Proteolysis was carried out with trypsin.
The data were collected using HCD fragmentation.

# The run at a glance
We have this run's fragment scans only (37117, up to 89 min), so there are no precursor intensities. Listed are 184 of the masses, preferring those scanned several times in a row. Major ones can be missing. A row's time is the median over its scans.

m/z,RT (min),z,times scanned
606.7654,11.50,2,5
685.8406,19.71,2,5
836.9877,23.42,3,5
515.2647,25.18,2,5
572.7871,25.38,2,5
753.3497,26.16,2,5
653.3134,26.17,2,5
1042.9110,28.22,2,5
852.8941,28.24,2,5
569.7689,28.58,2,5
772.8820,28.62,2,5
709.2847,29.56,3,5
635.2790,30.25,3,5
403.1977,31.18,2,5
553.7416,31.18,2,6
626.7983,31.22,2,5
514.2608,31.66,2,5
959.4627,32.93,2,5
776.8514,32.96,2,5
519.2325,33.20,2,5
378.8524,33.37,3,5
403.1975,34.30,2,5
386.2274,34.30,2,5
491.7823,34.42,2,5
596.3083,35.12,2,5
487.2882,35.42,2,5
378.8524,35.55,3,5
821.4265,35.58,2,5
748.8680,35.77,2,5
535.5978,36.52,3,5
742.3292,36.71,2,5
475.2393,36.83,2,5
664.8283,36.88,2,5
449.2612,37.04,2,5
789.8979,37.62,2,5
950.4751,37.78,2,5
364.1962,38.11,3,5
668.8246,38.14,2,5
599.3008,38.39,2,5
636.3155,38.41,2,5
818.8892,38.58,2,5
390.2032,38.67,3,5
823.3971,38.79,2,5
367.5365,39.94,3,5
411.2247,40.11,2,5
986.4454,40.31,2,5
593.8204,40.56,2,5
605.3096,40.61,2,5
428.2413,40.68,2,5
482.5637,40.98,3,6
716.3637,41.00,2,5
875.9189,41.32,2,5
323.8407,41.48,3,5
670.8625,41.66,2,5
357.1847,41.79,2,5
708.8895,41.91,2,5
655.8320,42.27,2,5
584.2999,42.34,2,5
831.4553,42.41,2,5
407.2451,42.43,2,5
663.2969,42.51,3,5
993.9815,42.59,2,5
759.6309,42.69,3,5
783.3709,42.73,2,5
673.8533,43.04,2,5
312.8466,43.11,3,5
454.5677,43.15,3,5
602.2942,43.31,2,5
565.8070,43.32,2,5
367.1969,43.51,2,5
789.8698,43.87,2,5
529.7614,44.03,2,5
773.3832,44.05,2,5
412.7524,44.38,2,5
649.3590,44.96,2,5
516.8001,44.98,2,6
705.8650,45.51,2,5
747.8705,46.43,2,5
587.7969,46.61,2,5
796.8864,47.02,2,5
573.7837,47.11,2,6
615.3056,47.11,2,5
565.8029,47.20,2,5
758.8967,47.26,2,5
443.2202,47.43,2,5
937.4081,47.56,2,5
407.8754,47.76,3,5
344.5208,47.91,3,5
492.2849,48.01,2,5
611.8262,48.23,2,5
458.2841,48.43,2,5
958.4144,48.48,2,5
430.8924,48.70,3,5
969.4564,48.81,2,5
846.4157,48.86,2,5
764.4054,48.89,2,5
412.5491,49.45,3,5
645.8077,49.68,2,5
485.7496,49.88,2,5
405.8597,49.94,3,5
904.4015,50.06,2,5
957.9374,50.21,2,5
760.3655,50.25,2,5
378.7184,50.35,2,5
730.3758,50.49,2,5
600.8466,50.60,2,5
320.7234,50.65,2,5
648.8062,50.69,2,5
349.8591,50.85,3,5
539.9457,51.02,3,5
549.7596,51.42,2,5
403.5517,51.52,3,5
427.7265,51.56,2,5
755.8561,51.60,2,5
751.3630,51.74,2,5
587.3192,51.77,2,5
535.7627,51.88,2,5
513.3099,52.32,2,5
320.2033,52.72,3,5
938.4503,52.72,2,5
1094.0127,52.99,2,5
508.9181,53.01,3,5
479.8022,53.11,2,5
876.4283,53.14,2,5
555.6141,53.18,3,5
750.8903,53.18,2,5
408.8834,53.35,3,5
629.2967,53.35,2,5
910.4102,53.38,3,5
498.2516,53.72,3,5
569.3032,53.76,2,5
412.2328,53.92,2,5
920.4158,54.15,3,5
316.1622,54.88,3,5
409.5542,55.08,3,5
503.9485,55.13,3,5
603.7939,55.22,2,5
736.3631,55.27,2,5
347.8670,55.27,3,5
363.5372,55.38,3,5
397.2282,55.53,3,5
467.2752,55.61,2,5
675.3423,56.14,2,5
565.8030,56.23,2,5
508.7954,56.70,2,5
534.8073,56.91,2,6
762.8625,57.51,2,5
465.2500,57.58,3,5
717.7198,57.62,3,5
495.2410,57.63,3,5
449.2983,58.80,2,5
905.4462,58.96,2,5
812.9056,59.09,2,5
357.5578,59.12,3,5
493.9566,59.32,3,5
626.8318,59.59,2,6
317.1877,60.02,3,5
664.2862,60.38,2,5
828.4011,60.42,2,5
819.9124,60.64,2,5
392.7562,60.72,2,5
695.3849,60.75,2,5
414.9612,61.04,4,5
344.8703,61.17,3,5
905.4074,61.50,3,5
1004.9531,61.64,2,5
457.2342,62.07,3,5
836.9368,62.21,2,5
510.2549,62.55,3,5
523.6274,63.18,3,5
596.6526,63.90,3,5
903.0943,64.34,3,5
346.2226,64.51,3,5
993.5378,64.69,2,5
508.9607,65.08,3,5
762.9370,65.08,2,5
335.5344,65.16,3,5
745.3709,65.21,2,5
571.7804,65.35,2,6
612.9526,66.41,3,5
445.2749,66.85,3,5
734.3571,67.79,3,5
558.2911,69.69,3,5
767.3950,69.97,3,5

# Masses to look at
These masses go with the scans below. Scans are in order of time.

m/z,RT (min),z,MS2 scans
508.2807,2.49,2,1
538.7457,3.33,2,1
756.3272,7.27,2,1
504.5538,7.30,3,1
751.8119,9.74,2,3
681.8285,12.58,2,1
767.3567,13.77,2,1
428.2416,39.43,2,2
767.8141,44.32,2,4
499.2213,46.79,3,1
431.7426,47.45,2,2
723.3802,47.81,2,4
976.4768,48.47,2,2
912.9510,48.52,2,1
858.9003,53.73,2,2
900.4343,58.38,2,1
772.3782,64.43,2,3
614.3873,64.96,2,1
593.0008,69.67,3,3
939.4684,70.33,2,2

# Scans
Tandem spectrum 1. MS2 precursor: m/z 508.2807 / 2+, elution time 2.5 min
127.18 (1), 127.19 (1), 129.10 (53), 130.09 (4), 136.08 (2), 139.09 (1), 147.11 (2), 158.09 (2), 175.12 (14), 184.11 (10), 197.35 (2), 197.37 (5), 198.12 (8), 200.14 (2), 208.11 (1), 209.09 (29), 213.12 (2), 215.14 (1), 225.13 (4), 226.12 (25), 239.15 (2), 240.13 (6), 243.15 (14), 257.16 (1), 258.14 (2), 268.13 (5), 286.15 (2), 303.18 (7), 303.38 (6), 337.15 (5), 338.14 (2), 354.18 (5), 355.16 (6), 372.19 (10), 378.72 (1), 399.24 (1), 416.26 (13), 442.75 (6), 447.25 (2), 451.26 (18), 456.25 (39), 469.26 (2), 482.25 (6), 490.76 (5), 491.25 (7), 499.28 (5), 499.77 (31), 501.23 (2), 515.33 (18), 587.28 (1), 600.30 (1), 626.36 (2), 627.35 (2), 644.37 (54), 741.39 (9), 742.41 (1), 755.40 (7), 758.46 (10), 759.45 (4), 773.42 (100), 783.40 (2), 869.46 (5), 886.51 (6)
Fragment assignments:
- 158.09: y1-NH3
- 175.12: y1
- 225.13: b2-H2O
- 226.12: b2-NH3
- 240.13: internal-KE-H2O
- 243.15: b2
- 258.14: internal-KE
- 303.18: y2
- 354.18: b3-H2O
- 355.16: b3-NH3
- 372.19: b3
- 399.24: y3-NH3
- 416.26: y3
- 442.75: y7-NH3 2+
- 451.26: y7 2+
- 499.28: p-H2O 2+
- 499.77: p-NH3 2+
- 501.23: b4
- 515.33: y4
- 600.30: b5
- 626.36: y5-H2O
- 644.37: y5
- 755.40: y6-H2O
- 773.42: y6
Assignment: NKEEVIQR
P(correct): 99%

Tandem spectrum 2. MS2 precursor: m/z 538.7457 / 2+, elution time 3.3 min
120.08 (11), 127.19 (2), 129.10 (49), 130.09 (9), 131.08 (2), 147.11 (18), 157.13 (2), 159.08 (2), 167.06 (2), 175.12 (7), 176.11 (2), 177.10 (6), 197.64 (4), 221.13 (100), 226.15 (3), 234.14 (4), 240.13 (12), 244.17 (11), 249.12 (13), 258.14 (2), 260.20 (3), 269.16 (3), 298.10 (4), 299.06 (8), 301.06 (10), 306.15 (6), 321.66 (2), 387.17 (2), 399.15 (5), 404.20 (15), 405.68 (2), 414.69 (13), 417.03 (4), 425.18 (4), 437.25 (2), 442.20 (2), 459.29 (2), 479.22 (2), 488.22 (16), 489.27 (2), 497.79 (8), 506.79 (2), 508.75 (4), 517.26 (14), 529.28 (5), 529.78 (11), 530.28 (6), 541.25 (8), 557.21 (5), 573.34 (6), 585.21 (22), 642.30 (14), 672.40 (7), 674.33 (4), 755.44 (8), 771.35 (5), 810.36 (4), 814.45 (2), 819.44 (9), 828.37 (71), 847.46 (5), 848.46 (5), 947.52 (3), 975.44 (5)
Fragment assignments:
- 120.08: imm F
- 129.10: y1-H2O
- 130.09: y1-NH3
- 147.11: y1
- 221.13: a2
- 226.15: y2-H2O
- 244.17: y2
- 249.12: b2
- 298.10: internal-HC[Carbamidomethyl]
- 306.15: b3
- 321.66: y5 2+
- 387.17: y3-NH3
- 399.15: internal-THC[Carbamidomethyl]
- 404.20: y3
- 405.68: y7-H2O 2+
- 414.69: y7 2+
- 425.18: internal-GETH
- 479.22: y8-H2O 2+
- 488.22: y8 2+
- 541.25: y4
- 642.30: y5
- 771.35: y6
- 810.36: y7-H2O
- 828.37: y7
- 975.44: y8
Assignment: TFGETHC[Carbamidomethyl]PK
P(correct): 99%

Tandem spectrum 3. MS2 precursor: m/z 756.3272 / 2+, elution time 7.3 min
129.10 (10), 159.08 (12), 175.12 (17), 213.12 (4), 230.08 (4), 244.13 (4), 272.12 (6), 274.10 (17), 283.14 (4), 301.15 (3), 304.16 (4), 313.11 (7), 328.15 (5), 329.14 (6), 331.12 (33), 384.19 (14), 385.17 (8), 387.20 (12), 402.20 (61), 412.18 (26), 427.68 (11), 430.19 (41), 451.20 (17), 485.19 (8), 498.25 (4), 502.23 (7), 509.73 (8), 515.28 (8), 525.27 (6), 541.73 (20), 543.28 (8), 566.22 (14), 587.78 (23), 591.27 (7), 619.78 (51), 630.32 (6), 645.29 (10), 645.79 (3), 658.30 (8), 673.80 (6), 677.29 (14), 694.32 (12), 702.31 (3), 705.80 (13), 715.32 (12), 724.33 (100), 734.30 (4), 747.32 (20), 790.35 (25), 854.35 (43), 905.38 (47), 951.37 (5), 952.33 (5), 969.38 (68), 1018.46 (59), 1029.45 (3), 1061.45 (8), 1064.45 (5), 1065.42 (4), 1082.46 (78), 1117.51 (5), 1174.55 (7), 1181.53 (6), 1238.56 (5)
Fragment assignments:
- 159.08: b2
- 175.12: y1
- 230.08: internal-GDG
- 244.13: internal-KD
- 272.12: internal-DGV
- 274.10: b3
- 304.16: y2
- 313.11: b4-H2O
- 329.14: internal-GDGV
- 331.12: b4
- 387.20: y3-CH4SO
- 402.20: a5
- 412.18: b5-H2O
- 427.68: y6 2+
- 430.19: b5
- 451.20: y3
- 485.19: y7 2+
- 502.23: y4-CH4SO
- 509.73: y8-CH4SO 2+
- 515.28: a6
- 525.27: b6-H2O
- 541.73: y8 2+
- 543.28: b6
- 566.22: y4
- 587.78: y10-CH4SO 2+
- 591.27: y9 2+
- 619.78: y10 2+
- 630.32: y5-CH4SO
- 645.29: y11-CH4SO 2+
- 658.30: b7
- 673.80: y12-CH4SO 2+
- 677.29: y11 2+
- 694.32: y5
- 705.80: y12 2+
- 724.33: p-CH4SO 2+
- 747.32: p-H2O 2+
- 790.35: y6-CH4SO
- 854.35: y6
- 905.38: y7-CH4SO
- 951.37: y7-H2O
- 969.38: y7
- 1018.46: y8-CH4SO
- 1061.45: b10
- 1064.45: y8-H2O
- 1082.46: y8
- 1174.55: y10-CH4SO
- 1181.53: y9
- 1238.56: y10
Assignment: TGDGVIDC[Carbamidomethyl]KDM[Oxidation]ER
P(correct): 99%

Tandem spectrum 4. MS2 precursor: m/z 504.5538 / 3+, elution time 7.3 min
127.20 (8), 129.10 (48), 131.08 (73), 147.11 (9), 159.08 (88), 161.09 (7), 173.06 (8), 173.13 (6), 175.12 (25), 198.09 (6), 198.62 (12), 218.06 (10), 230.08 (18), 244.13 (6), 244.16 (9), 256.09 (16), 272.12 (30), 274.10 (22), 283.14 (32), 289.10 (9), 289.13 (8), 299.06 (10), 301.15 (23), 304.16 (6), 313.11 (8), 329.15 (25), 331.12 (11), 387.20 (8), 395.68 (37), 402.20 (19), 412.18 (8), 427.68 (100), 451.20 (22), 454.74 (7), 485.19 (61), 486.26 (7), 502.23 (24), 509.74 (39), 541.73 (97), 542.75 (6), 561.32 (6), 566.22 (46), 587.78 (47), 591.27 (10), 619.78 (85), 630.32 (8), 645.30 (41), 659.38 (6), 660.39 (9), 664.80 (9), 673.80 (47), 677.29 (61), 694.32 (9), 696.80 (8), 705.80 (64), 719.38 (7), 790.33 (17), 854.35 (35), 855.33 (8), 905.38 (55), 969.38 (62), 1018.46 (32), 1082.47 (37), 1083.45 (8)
The same neutral mass as scan 3, in a different charge state and at about the same time. The peaks in common include that scan's y7, y7 2+, y8, y8 2+, y9 2+, y10 2+, y11 2+ and y12 2+.
Fragment assignments:
- 131.08: a2
- 159.08: b2
- 173.06: internal-GD
- 175.12: y1
- 230.08: internal-GDG
- 244.13: internal-KD
- 256.09: b3-H2O
- 272.12: internal-DGV
- 274.10: b3
- 289.13: internal-C[Carbamidomethyl]K
- 304.16: y2
- 313.11: b4-H2O
- 329.15: internal-GDGV
- 331.12: b4
- 387.20: y3-CH4SO
- 395.68: y6-CH4SO 2+
- 412.18: b5-H2O
- 427.68: y6 2+
- 451.20: y3
- 485.19: y7 2+
- 502.23: y4-CH4SO
- 509.74: y8-CH4SO 2+
- 541.73: y8 2+
- 566.22: y4
- 587.78: y10-CH4SO 2+
- 591.27: y9 2+
- 619.78: y10 2+
- 630.32: y5-CH4SO
- 645.30: y11-CH4SO 2+
- 673.80: y12-CH4SO 2+
- 677.29: y11 2+
- 694.32: y5
- 696.80: y12-H2O 2+
- 705.80: y12 2+
- 854.35: y6
- 905.38: y7-CH4SO
- 969.38: y7
- 1018.46: y8-CH4SO
- 1082.47: y8
Assignment: TGDGVIDC[Carbamidomethyl]KDM[Oxidation]ER
P(correct): 99%

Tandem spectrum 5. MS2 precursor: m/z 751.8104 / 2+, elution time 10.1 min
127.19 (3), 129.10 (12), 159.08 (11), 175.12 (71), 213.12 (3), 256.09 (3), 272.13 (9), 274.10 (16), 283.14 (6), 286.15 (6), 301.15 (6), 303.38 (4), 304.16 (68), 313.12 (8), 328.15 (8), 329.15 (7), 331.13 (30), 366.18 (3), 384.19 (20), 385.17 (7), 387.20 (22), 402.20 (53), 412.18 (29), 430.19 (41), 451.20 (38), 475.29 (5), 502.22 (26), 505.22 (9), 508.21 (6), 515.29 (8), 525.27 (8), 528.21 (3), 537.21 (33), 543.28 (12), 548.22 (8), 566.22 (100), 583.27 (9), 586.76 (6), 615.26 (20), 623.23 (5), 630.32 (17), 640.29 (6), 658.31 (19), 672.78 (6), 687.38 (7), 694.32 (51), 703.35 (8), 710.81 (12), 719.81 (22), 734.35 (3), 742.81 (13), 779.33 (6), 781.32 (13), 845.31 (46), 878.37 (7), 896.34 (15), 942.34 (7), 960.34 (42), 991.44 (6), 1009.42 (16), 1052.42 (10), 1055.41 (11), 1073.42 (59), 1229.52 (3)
Relative to scan 4, this peptide measures about 9.03 Da lighter. Shared peaks include scan 4's b2, b3, b4, y1, y2, y3, y4 and y5. Shifted by that mass, divided by the ion's charge: that scan's y6 to 845.31, y7 to 960.34, y8 to 1073.42, y8 2+ to 537.21, y9 2+ to 586.76.
Fragment assignments:
- 159.08: b2
- 175.12: y1
- 256.09: b3-H2O
- 272.13: internal-DGV
- 274.10: b3
- 286.15: y2-H2O
- 304.16: y2
- 313.12: b4-H2O
- 329.15: internal-GDGV
- 331.13: b4
- 387.20: y3-CH4SO
- 402.20: a5
- 412.18: b5-H2O
- 430.19: b5
- 451.20: y3
- 502.22: y4-CH4SO
- 505.22: y8-CH4SO 2+
- 508.21: internal-IDC[Trioxidation]K
- 515.29: a6
- 525.27: b6-H2O
- 528.21: y8-H2O 2+
- 537.21: y8 2+
- 543.28: b6
- 548.22: y4-H2O
- 566.22: y4
- 586.76: y9 2+
- 615.26: y10 2+
- 630.32: y5-CH4SO
- 640.29: b7-H2O
- 658.31: b7
- 672.78: y11 2+
- 694.32: y5
- 719.81: p-CH4SO 2+
- 742.81: p-H2O 2+
- 781.32: y6-CH4SO
- 845.31: y6
- 896.34: y7-CH4SO
- 942.34: y7-H2O
- 960.34: y7
- 1009.42: y8-CH4SO
- 1052.42: b10
- 1055.41: y8-H2O
- 1073.42: y8
- 1229.52: y10
Assignment: TGDGVIDC[Trioxidation]KDM[Oxidation]ER
P(correct): 90%

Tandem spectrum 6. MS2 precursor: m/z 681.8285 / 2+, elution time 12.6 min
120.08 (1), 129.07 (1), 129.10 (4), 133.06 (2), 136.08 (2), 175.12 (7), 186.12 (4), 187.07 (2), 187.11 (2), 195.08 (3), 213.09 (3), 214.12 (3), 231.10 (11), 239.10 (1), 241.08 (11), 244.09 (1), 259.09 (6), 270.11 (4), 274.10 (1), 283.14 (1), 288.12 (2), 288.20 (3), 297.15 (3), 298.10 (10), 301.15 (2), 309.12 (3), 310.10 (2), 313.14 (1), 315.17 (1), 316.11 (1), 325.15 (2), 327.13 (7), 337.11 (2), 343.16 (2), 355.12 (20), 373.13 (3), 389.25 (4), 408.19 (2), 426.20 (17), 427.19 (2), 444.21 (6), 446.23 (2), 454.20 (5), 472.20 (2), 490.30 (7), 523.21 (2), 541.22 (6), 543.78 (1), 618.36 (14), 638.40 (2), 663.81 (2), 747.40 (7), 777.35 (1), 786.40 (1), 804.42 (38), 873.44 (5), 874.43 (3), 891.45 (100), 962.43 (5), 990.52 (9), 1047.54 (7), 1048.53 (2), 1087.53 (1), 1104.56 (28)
Fragment assignments:
- 175.12: y1
- 187.07: internal-EG
- 187.11: internal-VS
- 214.12: internal-GGV
- 231.10: a2
- 241.08: b2-H2O
- 244.09: internal-EGG
- 259.09: b2
- 274.10: internal-SGE
- 288.12: a3
- 288.20: y2
- 298.10: b3-H2O
- 301.15: internal-GGVS
- 316.11: b3
- 343.16: internal-EGGV
- 355.12: b4-H2O
- 373.13: b4
- 389.25: y3
- 444.21: a5
- 446.23: y8 2+
- 454.20: b5-H2O
- 472.20: b5
- 490.30: y4
- 541.22: b6-H2O
- 543.78: y11-H2O 2+
- 618.36: y5
- 747.40: y6
- 786.40: y7-H2O
- 804.42: y7
- 873.44: y8-H2O
- 874.43: y8-NH3
- 891.45: y8
- 990.52: y9
- 1047.54: y10
- 1087.53: y11-NH3
- 1104.56: y11
Assignment: EEGGVSGEQTTLR
P(correct): 99%

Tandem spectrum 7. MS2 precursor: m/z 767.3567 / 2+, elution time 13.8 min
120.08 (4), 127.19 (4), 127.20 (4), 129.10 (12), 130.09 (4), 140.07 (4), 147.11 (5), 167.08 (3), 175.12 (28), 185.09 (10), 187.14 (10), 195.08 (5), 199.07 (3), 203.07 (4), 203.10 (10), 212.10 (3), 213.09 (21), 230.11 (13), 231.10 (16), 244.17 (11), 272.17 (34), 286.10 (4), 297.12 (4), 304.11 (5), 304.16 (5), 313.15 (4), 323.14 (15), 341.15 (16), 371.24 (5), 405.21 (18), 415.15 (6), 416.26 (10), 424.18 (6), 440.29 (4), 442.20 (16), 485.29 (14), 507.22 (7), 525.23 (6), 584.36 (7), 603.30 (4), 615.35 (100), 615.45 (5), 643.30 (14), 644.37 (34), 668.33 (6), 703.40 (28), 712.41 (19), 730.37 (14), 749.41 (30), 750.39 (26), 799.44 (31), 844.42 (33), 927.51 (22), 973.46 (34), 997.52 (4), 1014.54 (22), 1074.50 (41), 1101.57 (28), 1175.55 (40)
Fragment assignments:
- 175.12: y1
- 203.07: b2
- 272.17: y2
- 286.10: b3-H2O
- 304.11: b3
- 371.24: y3
- 415.15: b4-H2O
- 485.29: y4
- 584.36: y5
- 712.41: y7
- 799.44: y8
- 927.51: y9
- 997.52: y10-NH3
- 1014.54: y10
- 1101.57: y11
Assignment: SDTESSQSGAVNVPR
P(correct): 90%

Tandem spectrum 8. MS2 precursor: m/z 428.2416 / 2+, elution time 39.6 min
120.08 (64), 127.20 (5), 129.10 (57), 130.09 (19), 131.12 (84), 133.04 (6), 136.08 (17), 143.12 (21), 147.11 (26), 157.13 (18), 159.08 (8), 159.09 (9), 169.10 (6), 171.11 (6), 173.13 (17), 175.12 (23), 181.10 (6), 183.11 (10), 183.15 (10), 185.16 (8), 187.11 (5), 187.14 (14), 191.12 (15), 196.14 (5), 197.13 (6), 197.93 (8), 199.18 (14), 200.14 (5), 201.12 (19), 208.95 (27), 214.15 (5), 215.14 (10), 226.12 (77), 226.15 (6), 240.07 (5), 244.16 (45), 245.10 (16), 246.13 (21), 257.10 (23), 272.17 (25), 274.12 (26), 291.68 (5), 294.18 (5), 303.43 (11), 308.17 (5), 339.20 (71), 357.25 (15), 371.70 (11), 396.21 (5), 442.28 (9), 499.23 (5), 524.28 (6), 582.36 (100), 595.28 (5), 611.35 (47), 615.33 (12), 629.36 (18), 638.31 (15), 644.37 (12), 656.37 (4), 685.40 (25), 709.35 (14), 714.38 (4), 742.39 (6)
Fragment assignments:
- 129.10: y1-H2O
- 130.09: y1-NH3
- 133.04: imm C(cam)
- 147.11: y1
- 226.15: y2-H2O
- 244.16: y2
- 246.13: a2
- 274.12: b2
- 291.68: y5 2+
- 339.20: internal-PQI
- 357.25: y3
- 371.70: y6 2+
- 499.23: b4
- 582.36: y5
- 742.39: y6
Assignment: LC[Carbamidomethyl]PQIPK
P(correct): 98%

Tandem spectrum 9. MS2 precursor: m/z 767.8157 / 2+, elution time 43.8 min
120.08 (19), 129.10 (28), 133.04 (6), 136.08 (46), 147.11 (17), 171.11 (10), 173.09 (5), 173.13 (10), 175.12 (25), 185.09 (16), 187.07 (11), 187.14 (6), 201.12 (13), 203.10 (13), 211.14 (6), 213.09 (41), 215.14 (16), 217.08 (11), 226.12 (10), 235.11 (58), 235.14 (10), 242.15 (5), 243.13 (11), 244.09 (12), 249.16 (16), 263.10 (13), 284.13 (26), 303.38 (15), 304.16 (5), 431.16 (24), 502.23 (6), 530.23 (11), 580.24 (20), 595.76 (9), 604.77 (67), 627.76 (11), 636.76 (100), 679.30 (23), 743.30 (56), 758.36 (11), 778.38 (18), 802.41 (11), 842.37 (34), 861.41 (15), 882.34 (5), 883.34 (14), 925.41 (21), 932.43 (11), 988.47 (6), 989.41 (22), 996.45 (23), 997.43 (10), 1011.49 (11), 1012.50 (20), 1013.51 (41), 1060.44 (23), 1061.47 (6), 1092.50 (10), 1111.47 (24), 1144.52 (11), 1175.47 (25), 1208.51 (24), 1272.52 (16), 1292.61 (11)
Fragment assignments:
- 120.08: imm F
- 136.08: imm Y
- 175.12: y1
- 235.11: a2
- 263.10: b2
- 284.13: internal-PDA
- 304.16: y2
- 431.16: internal-PDAM[Oxidation]
- 580.24: y4
- 604.77: y10-CH4SO 2+
- 627.76: y10-H2O 2+
- 636.76: y10 2+
- 679.30: y5-CH4SO
- 743.30: y5
- 842.37: y6
- 925.41: y7-CH4SO
- 989.41: y7
- 996.45: y8-CH4SO
- 1060.44: y8
- 1111.47: y9-CH4SO
- 1175.47: y9
- 1272.52: y10
Assignment: DFPDAM[Oxidation]VYEM[Oxidation]ER
P(correct): 99%

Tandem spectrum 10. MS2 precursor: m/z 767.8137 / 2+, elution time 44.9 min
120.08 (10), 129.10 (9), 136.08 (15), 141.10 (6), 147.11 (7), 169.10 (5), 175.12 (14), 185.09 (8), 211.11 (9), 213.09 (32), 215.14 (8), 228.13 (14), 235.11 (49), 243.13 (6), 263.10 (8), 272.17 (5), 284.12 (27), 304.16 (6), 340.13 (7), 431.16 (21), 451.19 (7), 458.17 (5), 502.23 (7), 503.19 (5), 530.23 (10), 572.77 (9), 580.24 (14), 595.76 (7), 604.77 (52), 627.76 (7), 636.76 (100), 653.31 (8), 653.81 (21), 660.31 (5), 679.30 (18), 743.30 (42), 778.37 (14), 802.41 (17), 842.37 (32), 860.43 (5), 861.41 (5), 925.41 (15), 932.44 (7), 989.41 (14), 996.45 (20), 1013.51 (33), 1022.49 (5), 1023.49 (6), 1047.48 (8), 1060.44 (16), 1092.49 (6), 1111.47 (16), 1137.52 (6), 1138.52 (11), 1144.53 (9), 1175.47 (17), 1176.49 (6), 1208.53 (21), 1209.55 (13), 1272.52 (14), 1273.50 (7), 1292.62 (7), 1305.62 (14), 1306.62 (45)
The same precursor as scan 9. Shared peaks include scan 9's y4, y5, y6, y7, y8, y9, y10 and y10 2+.
Fragment assignments:
- 120.08: imm F
- 136.08: imm Y
- 175.12: y1
- 235.11: a2
- 263.10: b2
- 284.12: internal-PDA
- 304.16: y2
- 431.16: internal-PDAM[Oxidation]
- 451.19: y3
- 530.23: internal-PDAM[Oxidation]V
- 580.24: y4
- 604.77: y10-CH4SO 2+
- 627.76: y10-H2O 2+
- 636.76: y10 2+
- 679.30: y5-CH4SO
- 743.30: y5
- 778.37: y6-CH4SO
- 842.37: y6
- 925.41: y7-CH4SO
- 989.41: y7
- 996.45: y8-CH4SO
- 1060.44: y8
- 1111.47: y9-CH4SO
- 1175.47: y9
- 1208.53: y10-CH4SO
- 1272.52: y10
Assignment: DFPDAM[Oxidation]VYEM[Oxidation]ER
P(correct): 99%

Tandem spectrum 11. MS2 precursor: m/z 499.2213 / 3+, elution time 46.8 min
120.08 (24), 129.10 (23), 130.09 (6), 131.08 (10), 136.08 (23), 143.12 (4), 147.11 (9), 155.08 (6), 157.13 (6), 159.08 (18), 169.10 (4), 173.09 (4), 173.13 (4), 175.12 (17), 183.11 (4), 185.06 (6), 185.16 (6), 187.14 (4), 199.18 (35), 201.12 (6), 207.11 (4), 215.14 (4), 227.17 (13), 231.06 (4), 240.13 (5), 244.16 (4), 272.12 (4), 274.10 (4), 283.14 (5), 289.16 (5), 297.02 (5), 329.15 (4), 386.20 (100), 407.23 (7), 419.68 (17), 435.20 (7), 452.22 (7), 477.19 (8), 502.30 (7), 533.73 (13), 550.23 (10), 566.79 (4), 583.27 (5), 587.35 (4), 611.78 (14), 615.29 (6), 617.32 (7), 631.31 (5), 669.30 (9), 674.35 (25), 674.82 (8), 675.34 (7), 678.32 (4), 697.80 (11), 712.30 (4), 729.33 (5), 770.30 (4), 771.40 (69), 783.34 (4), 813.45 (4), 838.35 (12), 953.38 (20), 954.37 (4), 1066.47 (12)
Against scan 4, the neutral mass is about 16.00 Da lighter. Recurring here: that scan's b2, b3 and y1. Moved by the same mass, divided by the ion's charge: scan 4's y3 to 435.20, y4 to 550.23, y5 to 678.32, y6 to 838.35, y6 2+ to 419.68.
Fragment assignments:
- 131.08: a2
- 159.08: b2
- 175.12: y1
- 272.12: internal-DGV
- 274.10: b3
- 329.15: internal-GDGV
- 419.68: y6 2+
- 435.20: y3
- 477.19: y7 2+
- 533.73: y8 2+
- 550.23: y4
- 583.27: y9 2+
- 611.78: y10 2+
- 669.30: y11 2+
- 678.32: y5
- 697.80: y12 2+
- 838.35: y6
- 953.38: y7
- 1066.47: y8
Assignment: TGDGVIDC[Carbamidomethyl]KDMER
P(correct): 99%

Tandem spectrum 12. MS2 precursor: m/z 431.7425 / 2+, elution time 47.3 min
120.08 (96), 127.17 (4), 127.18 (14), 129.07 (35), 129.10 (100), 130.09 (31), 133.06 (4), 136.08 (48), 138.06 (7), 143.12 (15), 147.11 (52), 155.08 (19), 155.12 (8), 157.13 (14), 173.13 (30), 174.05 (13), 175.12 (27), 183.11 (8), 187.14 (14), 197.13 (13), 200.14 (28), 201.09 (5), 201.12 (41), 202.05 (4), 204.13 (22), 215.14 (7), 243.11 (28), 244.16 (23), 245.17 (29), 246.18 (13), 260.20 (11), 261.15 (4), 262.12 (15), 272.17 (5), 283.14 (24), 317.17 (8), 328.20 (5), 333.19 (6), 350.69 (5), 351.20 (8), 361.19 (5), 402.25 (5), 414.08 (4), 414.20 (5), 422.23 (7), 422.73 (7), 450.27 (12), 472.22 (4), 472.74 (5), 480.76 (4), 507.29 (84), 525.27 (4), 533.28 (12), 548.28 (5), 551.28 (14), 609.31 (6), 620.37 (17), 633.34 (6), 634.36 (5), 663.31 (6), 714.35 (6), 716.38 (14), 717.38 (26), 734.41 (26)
Fragment assignments:
- 120.08: imm F
- 129.07: b2
- 129.10: y1-H2O
- 130.09: y1-NH3
- 147.11: y1
- 243.11: b3
- 246.18: y2
- 262.12: internal-GGF
- 361.19: internal-GGFV
- 422.73: p-H2O 2+
- 450.27: y4
- 507.29: y5
- 620.37: y6
- 716.38: b8
- 717.38: y7-NH3
- 734.41: y7
Assignment: GANIGGFVK
P(correct): 99%

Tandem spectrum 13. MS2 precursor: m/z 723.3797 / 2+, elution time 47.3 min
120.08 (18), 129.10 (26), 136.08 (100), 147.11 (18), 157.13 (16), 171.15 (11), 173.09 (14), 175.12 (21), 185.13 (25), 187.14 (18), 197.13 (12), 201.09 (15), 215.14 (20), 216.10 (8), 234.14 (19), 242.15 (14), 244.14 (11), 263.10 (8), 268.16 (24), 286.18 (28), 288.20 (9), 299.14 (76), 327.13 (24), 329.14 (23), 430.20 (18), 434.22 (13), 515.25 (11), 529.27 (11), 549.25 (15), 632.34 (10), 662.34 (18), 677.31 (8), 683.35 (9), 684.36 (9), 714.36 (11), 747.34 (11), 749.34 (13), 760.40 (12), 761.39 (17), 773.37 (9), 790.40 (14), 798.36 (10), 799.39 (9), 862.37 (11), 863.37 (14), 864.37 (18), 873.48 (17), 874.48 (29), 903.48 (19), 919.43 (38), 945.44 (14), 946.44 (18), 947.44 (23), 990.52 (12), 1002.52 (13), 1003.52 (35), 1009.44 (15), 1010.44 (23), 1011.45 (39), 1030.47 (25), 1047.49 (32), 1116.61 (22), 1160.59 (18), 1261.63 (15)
Fragment assignments:
- 129.10: y1-H2O
- 147.11: y1
- 157.13: a2
- 185.13: b2
- 234.14: y2
- 268.16: b3-H2O
- 286.18: b3
- 434.22: y4
- 515.25: y9-H2O 2+
- 549.25: y5
- 662.34: y6
- 773.37: y7-NH3
- 790.40: y7
- 919.43: y8
- 1030.47: y9-NH3
- 1047.49: y9
- 1160.59: y10
- 1261.63: y11
Assignment: LATLQEQLDAESK
P(correct): 99%

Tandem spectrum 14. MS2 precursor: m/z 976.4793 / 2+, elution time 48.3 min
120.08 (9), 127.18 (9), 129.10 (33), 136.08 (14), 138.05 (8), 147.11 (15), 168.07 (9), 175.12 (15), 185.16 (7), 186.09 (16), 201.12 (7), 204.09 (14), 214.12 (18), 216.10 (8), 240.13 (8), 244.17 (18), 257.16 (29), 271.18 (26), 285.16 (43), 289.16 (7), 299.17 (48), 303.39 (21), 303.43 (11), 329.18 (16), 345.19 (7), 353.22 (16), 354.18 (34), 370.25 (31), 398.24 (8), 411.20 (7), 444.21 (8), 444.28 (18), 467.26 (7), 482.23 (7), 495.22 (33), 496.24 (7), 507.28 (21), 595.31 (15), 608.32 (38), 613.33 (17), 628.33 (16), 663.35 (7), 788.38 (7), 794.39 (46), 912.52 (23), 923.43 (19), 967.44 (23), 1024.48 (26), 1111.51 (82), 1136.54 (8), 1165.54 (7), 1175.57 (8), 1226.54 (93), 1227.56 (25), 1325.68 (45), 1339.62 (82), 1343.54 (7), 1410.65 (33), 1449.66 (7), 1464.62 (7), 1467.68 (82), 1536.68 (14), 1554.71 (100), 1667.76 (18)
Fragment assignments:
- 129.10: a2
- 147.11: y1
- 186.09: internal-GGA
- 201.12: internal-LS
- 214.12: b3
- 216.10: internal-SGA
- 257.16: a4
- 285.16: b4
- 299.17: internal-GGAL
- 329.18: internal-GALS
- 370.25: a5
- 398.24: b5
- 467.26: b6-H2O
- 507.28: y5
- 608.32: y6
- 613.33: b8
- 794.39: y8
- 923.43: y9
- 1024.48: y10
- 1111.51: y11
- 1226.54: y12
- 1339.62: y13
- 1410.65: y14
- 1449.66: y15-H2O
- 1467.68: y15
- 1554.71: y16
Assignment: VGGALSGALDSTEGETSSSVK
P(correct): 99%

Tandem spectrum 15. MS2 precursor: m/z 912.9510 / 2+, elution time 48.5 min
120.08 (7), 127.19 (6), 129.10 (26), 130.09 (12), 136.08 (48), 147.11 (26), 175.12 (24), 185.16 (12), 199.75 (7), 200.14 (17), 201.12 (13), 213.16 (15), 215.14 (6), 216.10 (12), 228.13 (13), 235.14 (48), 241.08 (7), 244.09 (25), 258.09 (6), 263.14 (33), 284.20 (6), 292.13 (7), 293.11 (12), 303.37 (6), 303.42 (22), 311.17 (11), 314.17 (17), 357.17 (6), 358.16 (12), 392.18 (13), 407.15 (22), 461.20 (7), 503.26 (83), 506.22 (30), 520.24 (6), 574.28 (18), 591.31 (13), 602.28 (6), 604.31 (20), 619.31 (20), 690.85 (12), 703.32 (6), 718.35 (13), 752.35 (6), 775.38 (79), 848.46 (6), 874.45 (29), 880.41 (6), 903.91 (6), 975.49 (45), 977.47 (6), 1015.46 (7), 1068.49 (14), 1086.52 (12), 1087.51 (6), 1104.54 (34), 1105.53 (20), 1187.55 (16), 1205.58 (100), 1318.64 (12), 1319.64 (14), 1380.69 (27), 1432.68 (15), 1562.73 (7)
Fragment assignments:
- 129.10: y1-H2O
- 130.09: y1-NH3
- 136.08: imm Y
- 147.11: y1
- 200.14: internal-NI-CO
- 201.12: internal-TV
- 215.14: internal-IT
- 216.10: internal-NT
- 228.13: internal-NI
- 235.14: a2
- 244.09: internal-EN
- 258.09: internal-PC[Carbamidomethyl]
- 263.14: b2
- 293.11: internal-YE
- 392.18: b3
- 407.15: internal-YEN
- 503.26: y4
- 506.22: b4
- 520.24: internal-YENI
- 591.31: a5
- 602.28: b5-NH3
- 604.31: y5
- 619.31: b5
- 703.32: b6-NH3
- 718.35: y6
- 775.38: y7
- 874.45: y8
- 975.49: y9
- 1086.52: y10-H2O
- 1087.51: y10-NH3
- 1104.54: y10
- 1205.58: y11
- 1318.64: y12
- 1319.64: y12 M+1
- 1432.68: y13
Assignment: VYENITETVGNTPC[Carbamidomethyl]VK at M+1
P(correct): 99%

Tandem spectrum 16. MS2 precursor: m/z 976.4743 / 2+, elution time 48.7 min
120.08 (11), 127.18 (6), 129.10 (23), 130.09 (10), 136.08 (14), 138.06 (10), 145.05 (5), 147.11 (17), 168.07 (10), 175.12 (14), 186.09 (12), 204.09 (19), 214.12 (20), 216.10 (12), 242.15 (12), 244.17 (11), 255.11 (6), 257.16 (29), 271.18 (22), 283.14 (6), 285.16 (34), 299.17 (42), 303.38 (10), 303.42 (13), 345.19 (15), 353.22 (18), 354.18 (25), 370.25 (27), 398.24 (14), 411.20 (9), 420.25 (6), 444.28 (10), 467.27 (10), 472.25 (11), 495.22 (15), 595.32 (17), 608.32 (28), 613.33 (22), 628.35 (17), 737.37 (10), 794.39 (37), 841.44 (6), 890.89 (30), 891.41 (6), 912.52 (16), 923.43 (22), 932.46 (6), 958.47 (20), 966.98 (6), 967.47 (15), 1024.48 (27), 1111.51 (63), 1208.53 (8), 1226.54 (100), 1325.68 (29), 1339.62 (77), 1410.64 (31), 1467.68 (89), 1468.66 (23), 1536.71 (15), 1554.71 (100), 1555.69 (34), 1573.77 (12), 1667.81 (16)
The same precursor as scan 14 and at about the same time. Recurring here: scan 14's y9, y10, y11, y12, y13, y14, y15 and y16.
Fragment assignments:
- 129.10: a2
- 130.09: y1-NH3
- 147.11: y1
- 186.09: internal-GGA
- 214.12: b3
- 216.10: internal-SGA
- 242.15: internal-GAL
- 257.16: a4
- 285.16: b4
- 299.17: internal-GGAL
- 370.25: a5
- 398.24: b5
- 420.25: y4
- 467.27: b6-H2O
- 595.32: b8-H2O
- 608.32: y6
- 613.33: b8
- 737.37: y7
- 794.39: y8
- 841.44: b10
- 923.43: y9
- 967.47: p-H2O 2+
- 1024.48: y10
- 1111.51: y11
- 1208.53: y12-H2O
- 1226.54: y12
- 1339.62: y13
- 1410.64: y14
- 1467.68: y15
- 1536.71: y16-H2O
- 1554.71: y16
- 1667.81: y17
Assignment: VGGALSGALDSTEGETSSSVK
P(correct): 99%

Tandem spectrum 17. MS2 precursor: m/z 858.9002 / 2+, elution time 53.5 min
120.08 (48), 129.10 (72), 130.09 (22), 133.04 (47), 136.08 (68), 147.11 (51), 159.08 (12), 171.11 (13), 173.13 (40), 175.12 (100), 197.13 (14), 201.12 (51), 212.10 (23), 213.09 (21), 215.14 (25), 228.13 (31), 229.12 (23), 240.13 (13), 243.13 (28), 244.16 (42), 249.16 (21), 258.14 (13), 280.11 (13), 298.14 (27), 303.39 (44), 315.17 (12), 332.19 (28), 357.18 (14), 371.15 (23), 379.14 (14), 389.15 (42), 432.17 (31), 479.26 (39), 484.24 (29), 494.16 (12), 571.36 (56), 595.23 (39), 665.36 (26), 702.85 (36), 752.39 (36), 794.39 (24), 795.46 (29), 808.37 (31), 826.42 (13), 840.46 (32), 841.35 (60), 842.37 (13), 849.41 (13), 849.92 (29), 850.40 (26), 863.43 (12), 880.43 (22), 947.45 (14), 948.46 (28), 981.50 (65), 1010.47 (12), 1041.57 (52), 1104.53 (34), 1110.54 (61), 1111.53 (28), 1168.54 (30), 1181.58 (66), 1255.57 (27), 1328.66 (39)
Fragment assignments:
- 120.08: imm F
- 129.10: y1-H2O
- 130.09: y1-NH3
- 133.04: imm C(cam)
- 147.11: y1
- 201.12: a2
- 229.12: b2
- 258.14: y2-NH3
- 315.17: y3-NH3
- 332.19: y3
- 379.14: internal-C[Carbamidomethyl]FA
- 389.15: b3
- 479.26: y4
- 665.36: y6
- 752.39: y7
- 850.40: p-NH3 2+
- 863.43: y8-NH3
- 981.50: y9
- 1110.54: y10
- 1181.58: y11
- 1328.66: y12
Assignment: IDC[Carbamidomethyl]FAETQSSVFGQK
P(correct): 99%

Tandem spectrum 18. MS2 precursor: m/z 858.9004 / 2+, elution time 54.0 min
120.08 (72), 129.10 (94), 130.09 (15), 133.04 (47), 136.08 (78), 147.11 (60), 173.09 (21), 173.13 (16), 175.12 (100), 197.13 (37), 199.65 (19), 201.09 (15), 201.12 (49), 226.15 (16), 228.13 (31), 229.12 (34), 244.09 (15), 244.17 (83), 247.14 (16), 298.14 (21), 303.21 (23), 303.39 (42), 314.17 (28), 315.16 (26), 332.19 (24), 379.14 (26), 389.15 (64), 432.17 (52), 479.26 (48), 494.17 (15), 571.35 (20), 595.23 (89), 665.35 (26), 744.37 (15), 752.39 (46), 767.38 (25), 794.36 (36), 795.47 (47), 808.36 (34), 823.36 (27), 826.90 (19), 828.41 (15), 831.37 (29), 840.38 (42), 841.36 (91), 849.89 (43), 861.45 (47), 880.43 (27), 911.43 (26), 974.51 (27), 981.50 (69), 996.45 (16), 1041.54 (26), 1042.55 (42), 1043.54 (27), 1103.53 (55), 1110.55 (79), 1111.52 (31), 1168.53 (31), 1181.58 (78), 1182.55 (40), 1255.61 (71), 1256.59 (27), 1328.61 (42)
Same precursor as scan 17 and at about the same time. Shared peaks include that scan's y1, y3, y4, y6, y7, y9, y10 and y11.
Fragment assignments:
- 120.08: imm F
- 129.10: y1-H2O
- 130.09: y1-NH3
- 133.04: imm C(cam)
- 147.11: y1
- 201.12: a2
- 229.12: b2
- 315.16: y3-NH3
- 332.19: y3
- 389.15: b3
- 479.26: y4
- 494.17: internal-DC[Carbamidomethyl]FA
- 665.35: y6
- 752.39: y7
- 849.89: p-H2O 2+
- 981.50: y9
- 1110.55: y10
- 1181.58: y11
Assignment: IDC[Carbamidomethyl]FAETQSSVFGQK
P(correct): 99%

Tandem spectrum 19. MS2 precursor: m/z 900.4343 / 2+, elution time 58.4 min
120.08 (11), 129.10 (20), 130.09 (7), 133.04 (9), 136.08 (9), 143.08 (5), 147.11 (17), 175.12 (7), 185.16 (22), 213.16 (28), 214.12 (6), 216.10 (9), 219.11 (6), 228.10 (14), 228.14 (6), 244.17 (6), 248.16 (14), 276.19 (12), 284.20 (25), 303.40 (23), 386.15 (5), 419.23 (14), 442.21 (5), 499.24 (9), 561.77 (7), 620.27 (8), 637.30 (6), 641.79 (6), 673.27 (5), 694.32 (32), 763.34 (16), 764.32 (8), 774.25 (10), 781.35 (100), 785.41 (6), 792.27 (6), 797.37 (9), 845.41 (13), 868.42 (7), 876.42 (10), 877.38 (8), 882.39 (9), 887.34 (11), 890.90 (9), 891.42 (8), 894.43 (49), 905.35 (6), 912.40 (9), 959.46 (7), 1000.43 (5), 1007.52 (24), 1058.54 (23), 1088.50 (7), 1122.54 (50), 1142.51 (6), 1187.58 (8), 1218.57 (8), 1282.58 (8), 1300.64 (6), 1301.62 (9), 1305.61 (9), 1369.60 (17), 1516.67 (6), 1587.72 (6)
Fragment assignments:
- 120.08: imm F
- 129.10: y1-H2O
- 130.09: y1-NH3
- 133.04: imm C(cam)
- 147.11: y1
- 185.16: a2
- 213.16: b2
- 248.16: y2
- 284.20: b3
- 561.77: y10 2+
- 641.79: y11 2+
- 797.37: y7
- 891.42: p-H2O 2+
- 912.40: y8
- 1058.54: y10-CH4SO
- 1122.54: y10
- 1218.57: y11-CH4SO
- 1282.58: y11
- 1305.61: y12-CH4SO
- 1369.60: y12
- 1516.67: y13
- 1587.72: y14
Assignment: IVAFSC[Carbamidomethyl]PLDAM[Oxidation]TTETK
P(correct): 99%

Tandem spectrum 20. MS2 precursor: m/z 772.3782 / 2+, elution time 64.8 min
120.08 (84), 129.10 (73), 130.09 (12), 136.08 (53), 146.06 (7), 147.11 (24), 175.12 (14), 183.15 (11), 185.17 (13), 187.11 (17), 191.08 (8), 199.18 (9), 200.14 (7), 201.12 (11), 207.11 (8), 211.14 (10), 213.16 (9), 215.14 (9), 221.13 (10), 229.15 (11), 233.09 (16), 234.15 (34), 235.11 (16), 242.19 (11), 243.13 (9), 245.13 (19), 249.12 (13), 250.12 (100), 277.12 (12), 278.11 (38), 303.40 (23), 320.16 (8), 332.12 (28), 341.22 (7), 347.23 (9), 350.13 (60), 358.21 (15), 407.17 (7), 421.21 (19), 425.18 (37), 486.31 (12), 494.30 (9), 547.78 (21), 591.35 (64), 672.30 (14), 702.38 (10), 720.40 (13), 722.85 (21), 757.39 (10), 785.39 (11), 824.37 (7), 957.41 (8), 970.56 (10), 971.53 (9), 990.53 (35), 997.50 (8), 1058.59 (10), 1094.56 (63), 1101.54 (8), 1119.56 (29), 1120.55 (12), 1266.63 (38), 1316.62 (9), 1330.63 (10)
Fragment assignments:
- 120.08: imm F
- 129.10: y1-H2O
- 130.09: y1-NH3
- 136.08: imm Y
- 147.11: y1
- 207.11: a2
- 235.11: b2
- 332.12: b3-H2O
- 350.13: b3
- 494.30: y4
- 547.78: y9 2+
- 672.30: internal-PC[Carbamidomethyl]TIEA
- 997.50: y8
- 1094.56: y9
Assignment: FSDVPC[Carbamidomethyl]TIEAIYK at M+1
P(correct): 99%

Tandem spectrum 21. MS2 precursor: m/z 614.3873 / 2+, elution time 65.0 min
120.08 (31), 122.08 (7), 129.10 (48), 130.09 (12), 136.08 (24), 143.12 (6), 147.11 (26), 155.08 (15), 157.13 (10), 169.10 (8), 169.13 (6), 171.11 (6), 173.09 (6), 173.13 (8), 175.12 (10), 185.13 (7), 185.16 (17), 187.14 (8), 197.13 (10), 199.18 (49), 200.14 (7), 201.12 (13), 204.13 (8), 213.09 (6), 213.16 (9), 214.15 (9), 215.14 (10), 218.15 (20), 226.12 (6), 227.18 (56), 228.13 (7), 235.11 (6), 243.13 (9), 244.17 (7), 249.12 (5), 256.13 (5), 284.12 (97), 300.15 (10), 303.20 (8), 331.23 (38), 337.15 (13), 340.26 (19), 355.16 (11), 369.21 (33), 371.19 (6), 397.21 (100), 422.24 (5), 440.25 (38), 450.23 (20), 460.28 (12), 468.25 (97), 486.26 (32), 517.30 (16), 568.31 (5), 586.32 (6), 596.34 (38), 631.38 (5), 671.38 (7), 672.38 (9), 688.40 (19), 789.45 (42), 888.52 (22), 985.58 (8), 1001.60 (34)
Fragment assignments:
- 129.10: y1-H2O
- 130.09: y1-NH3
- 147.11: y1
- 199.18: a2
- 204.13: y2
- 227.18: b2
- 303.20: y3
- 340.26: b3
- 631.38: y7
- 671.38: y8-NH3
- 688.40: y8
- 789.45: y9
- 888.52: y10
- 1001.60: y11
Assignment: IILVTGGTGLVGK
P(correct): 99%

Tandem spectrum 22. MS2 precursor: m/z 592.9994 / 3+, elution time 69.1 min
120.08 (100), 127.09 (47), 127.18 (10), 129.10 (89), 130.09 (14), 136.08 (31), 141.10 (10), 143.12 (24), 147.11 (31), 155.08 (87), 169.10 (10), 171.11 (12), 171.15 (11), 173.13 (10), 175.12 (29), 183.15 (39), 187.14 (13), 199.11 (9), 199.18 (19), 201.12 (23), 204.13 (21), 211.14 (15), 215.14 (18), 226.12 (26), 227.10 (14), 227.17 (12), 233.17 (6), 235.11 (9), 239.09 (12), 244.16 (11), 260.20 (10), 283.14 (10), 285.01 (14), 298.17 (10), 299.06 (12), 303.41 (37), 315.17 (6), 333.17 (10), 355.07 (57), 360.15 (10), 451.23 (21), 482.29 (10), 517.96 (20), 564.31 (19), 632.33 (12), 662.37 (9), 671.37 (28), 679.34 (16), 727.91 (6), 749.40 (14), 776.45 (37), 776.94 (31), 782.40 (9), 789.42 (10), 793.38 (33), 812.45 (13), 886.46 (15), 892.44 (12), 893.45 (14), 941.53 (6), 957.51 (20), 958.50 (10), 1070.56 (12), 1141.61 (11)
Fragment assignments:
- 127.09: a2
- 129.10: y1-H2O
- 130.09: y1-NH3
- 147.11: y1
- 155.08: b2
- 204.13: y2
- 226.12: b3
- 298.17: internal-PLS
- 315.17: y3-H2O
- 333.17: y3
- 482.29: internal-PLSLA
- 517.96: y15 3+
- 662.37: y13-H2O 2+
- 671.37: y13 2+
- 727.91: y14 2+
- 749.40: y7
- 776.45: y15 2+
- 886.46: y8
- 957.51: y9
- 1070.56: y10
- 1141.61: y11
Assignment: GPAPLSLALAHTTTIEGK
P(correct): 99%

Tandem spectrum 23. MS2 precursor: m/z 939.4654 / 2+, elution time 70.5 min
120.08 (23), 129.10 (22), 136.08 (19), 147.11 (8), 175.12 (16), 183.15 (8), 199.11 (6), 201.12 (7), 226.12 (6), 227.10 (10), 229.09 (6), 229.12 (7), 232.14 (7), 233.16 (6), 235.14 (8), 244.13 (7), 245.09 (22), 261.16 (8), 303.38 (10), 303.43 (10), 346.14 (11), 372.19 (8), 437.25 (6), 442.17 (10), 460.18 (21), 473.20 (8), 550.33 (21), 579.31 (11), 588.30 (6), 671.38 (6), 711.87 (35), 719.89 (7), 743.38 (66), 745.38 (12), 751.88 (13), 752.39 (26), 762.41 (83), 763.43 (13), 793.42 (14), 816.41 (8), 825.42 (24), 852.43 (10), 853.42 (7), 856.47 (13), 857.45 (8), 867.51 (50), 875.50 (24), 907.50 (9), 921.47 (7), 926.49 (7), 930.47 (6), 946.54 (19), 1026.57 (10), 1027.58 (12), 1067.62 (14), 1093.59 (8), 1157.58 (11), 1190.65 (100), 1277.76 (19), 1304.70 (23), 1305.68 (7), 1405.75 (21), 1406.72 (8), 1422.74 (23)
Fragment assignments:
- 120.08: imm F
- 136.08: imm Y
- 175.12: y1
- 201.12: internal-DL-CO
- 229.09: b2
- 229.12: internal-DL
- 245.09: internal-PM[Oxidation]
- 346.14: internal-PM[Oxidation]T
- 437.25: y3
- 460.18: internal-NPM[Oxidation]T
- 550.33: y4
- 588.30: internal-PDLYV
- 762.41: y6
- 793.42: y14-CH4SO 2+
- 816.41: y14-H2O 2+
- 825.42: y14 2+
- 875.50: y7
- 946.54: y8
- 1190.65: y10
- 1304.70: y11
- 1405.75: y12
Assignment: NNPM[Oxidation]TNPFAIPDLYVR
P(correct): 99%

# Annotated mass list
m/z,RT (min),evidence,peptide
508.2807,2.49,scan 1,NKEEVIQR
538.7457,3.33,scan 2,TFGETHC[Carbamidomethyl]PK
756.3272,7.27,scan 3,TGDGVIDC[Carbamidomethyl]KDM[Oxidation]ER
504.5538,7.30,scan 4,TGDGVIDC[Carbamidomethyl]KDM[Oxidation]ER
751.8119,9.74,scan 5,TGDGVIDC[Trioxidation]KDM[Oxidation]ER
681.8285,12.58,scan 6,EEGGVSGEQTTLR
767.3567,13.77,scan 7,SDTESSQSGAVNVPR
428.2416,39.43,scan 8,LC[Carbamidomethyl]PQIPK
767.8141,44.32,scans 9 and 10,DFPDAM[Oxidation]VYEM[Oxidation]ER
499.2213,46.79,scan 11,TGDGVIDC[Carbamidomethyl]KDMER
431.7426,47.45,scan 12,GANIGGFVK
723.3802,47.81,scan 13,LATLQEQLDAESK
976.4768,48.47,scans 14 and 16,VGGALSGALDSTEGETSSSVK
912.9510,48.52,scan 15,VYENITETVGNTPC[Carbamidomethyl]VK at M+1
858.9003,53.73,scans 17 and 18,IDC[Carbamidomethyl]FAETQSSVFGQK
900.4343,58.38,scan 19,IVAFSC[Carbamidomethyl]PLDAM[Oxidation]TTETK
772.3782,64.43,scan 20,FSDVPC[Carbamidomethyl]TIEAIYK at M+1
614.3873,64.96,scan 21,IILVTGGTGLVGK
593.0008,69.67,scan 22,GPAPLSLALAHTTTIEGK
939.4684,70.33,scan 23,NNPM[Oxidation]TNPFAIPDLYVR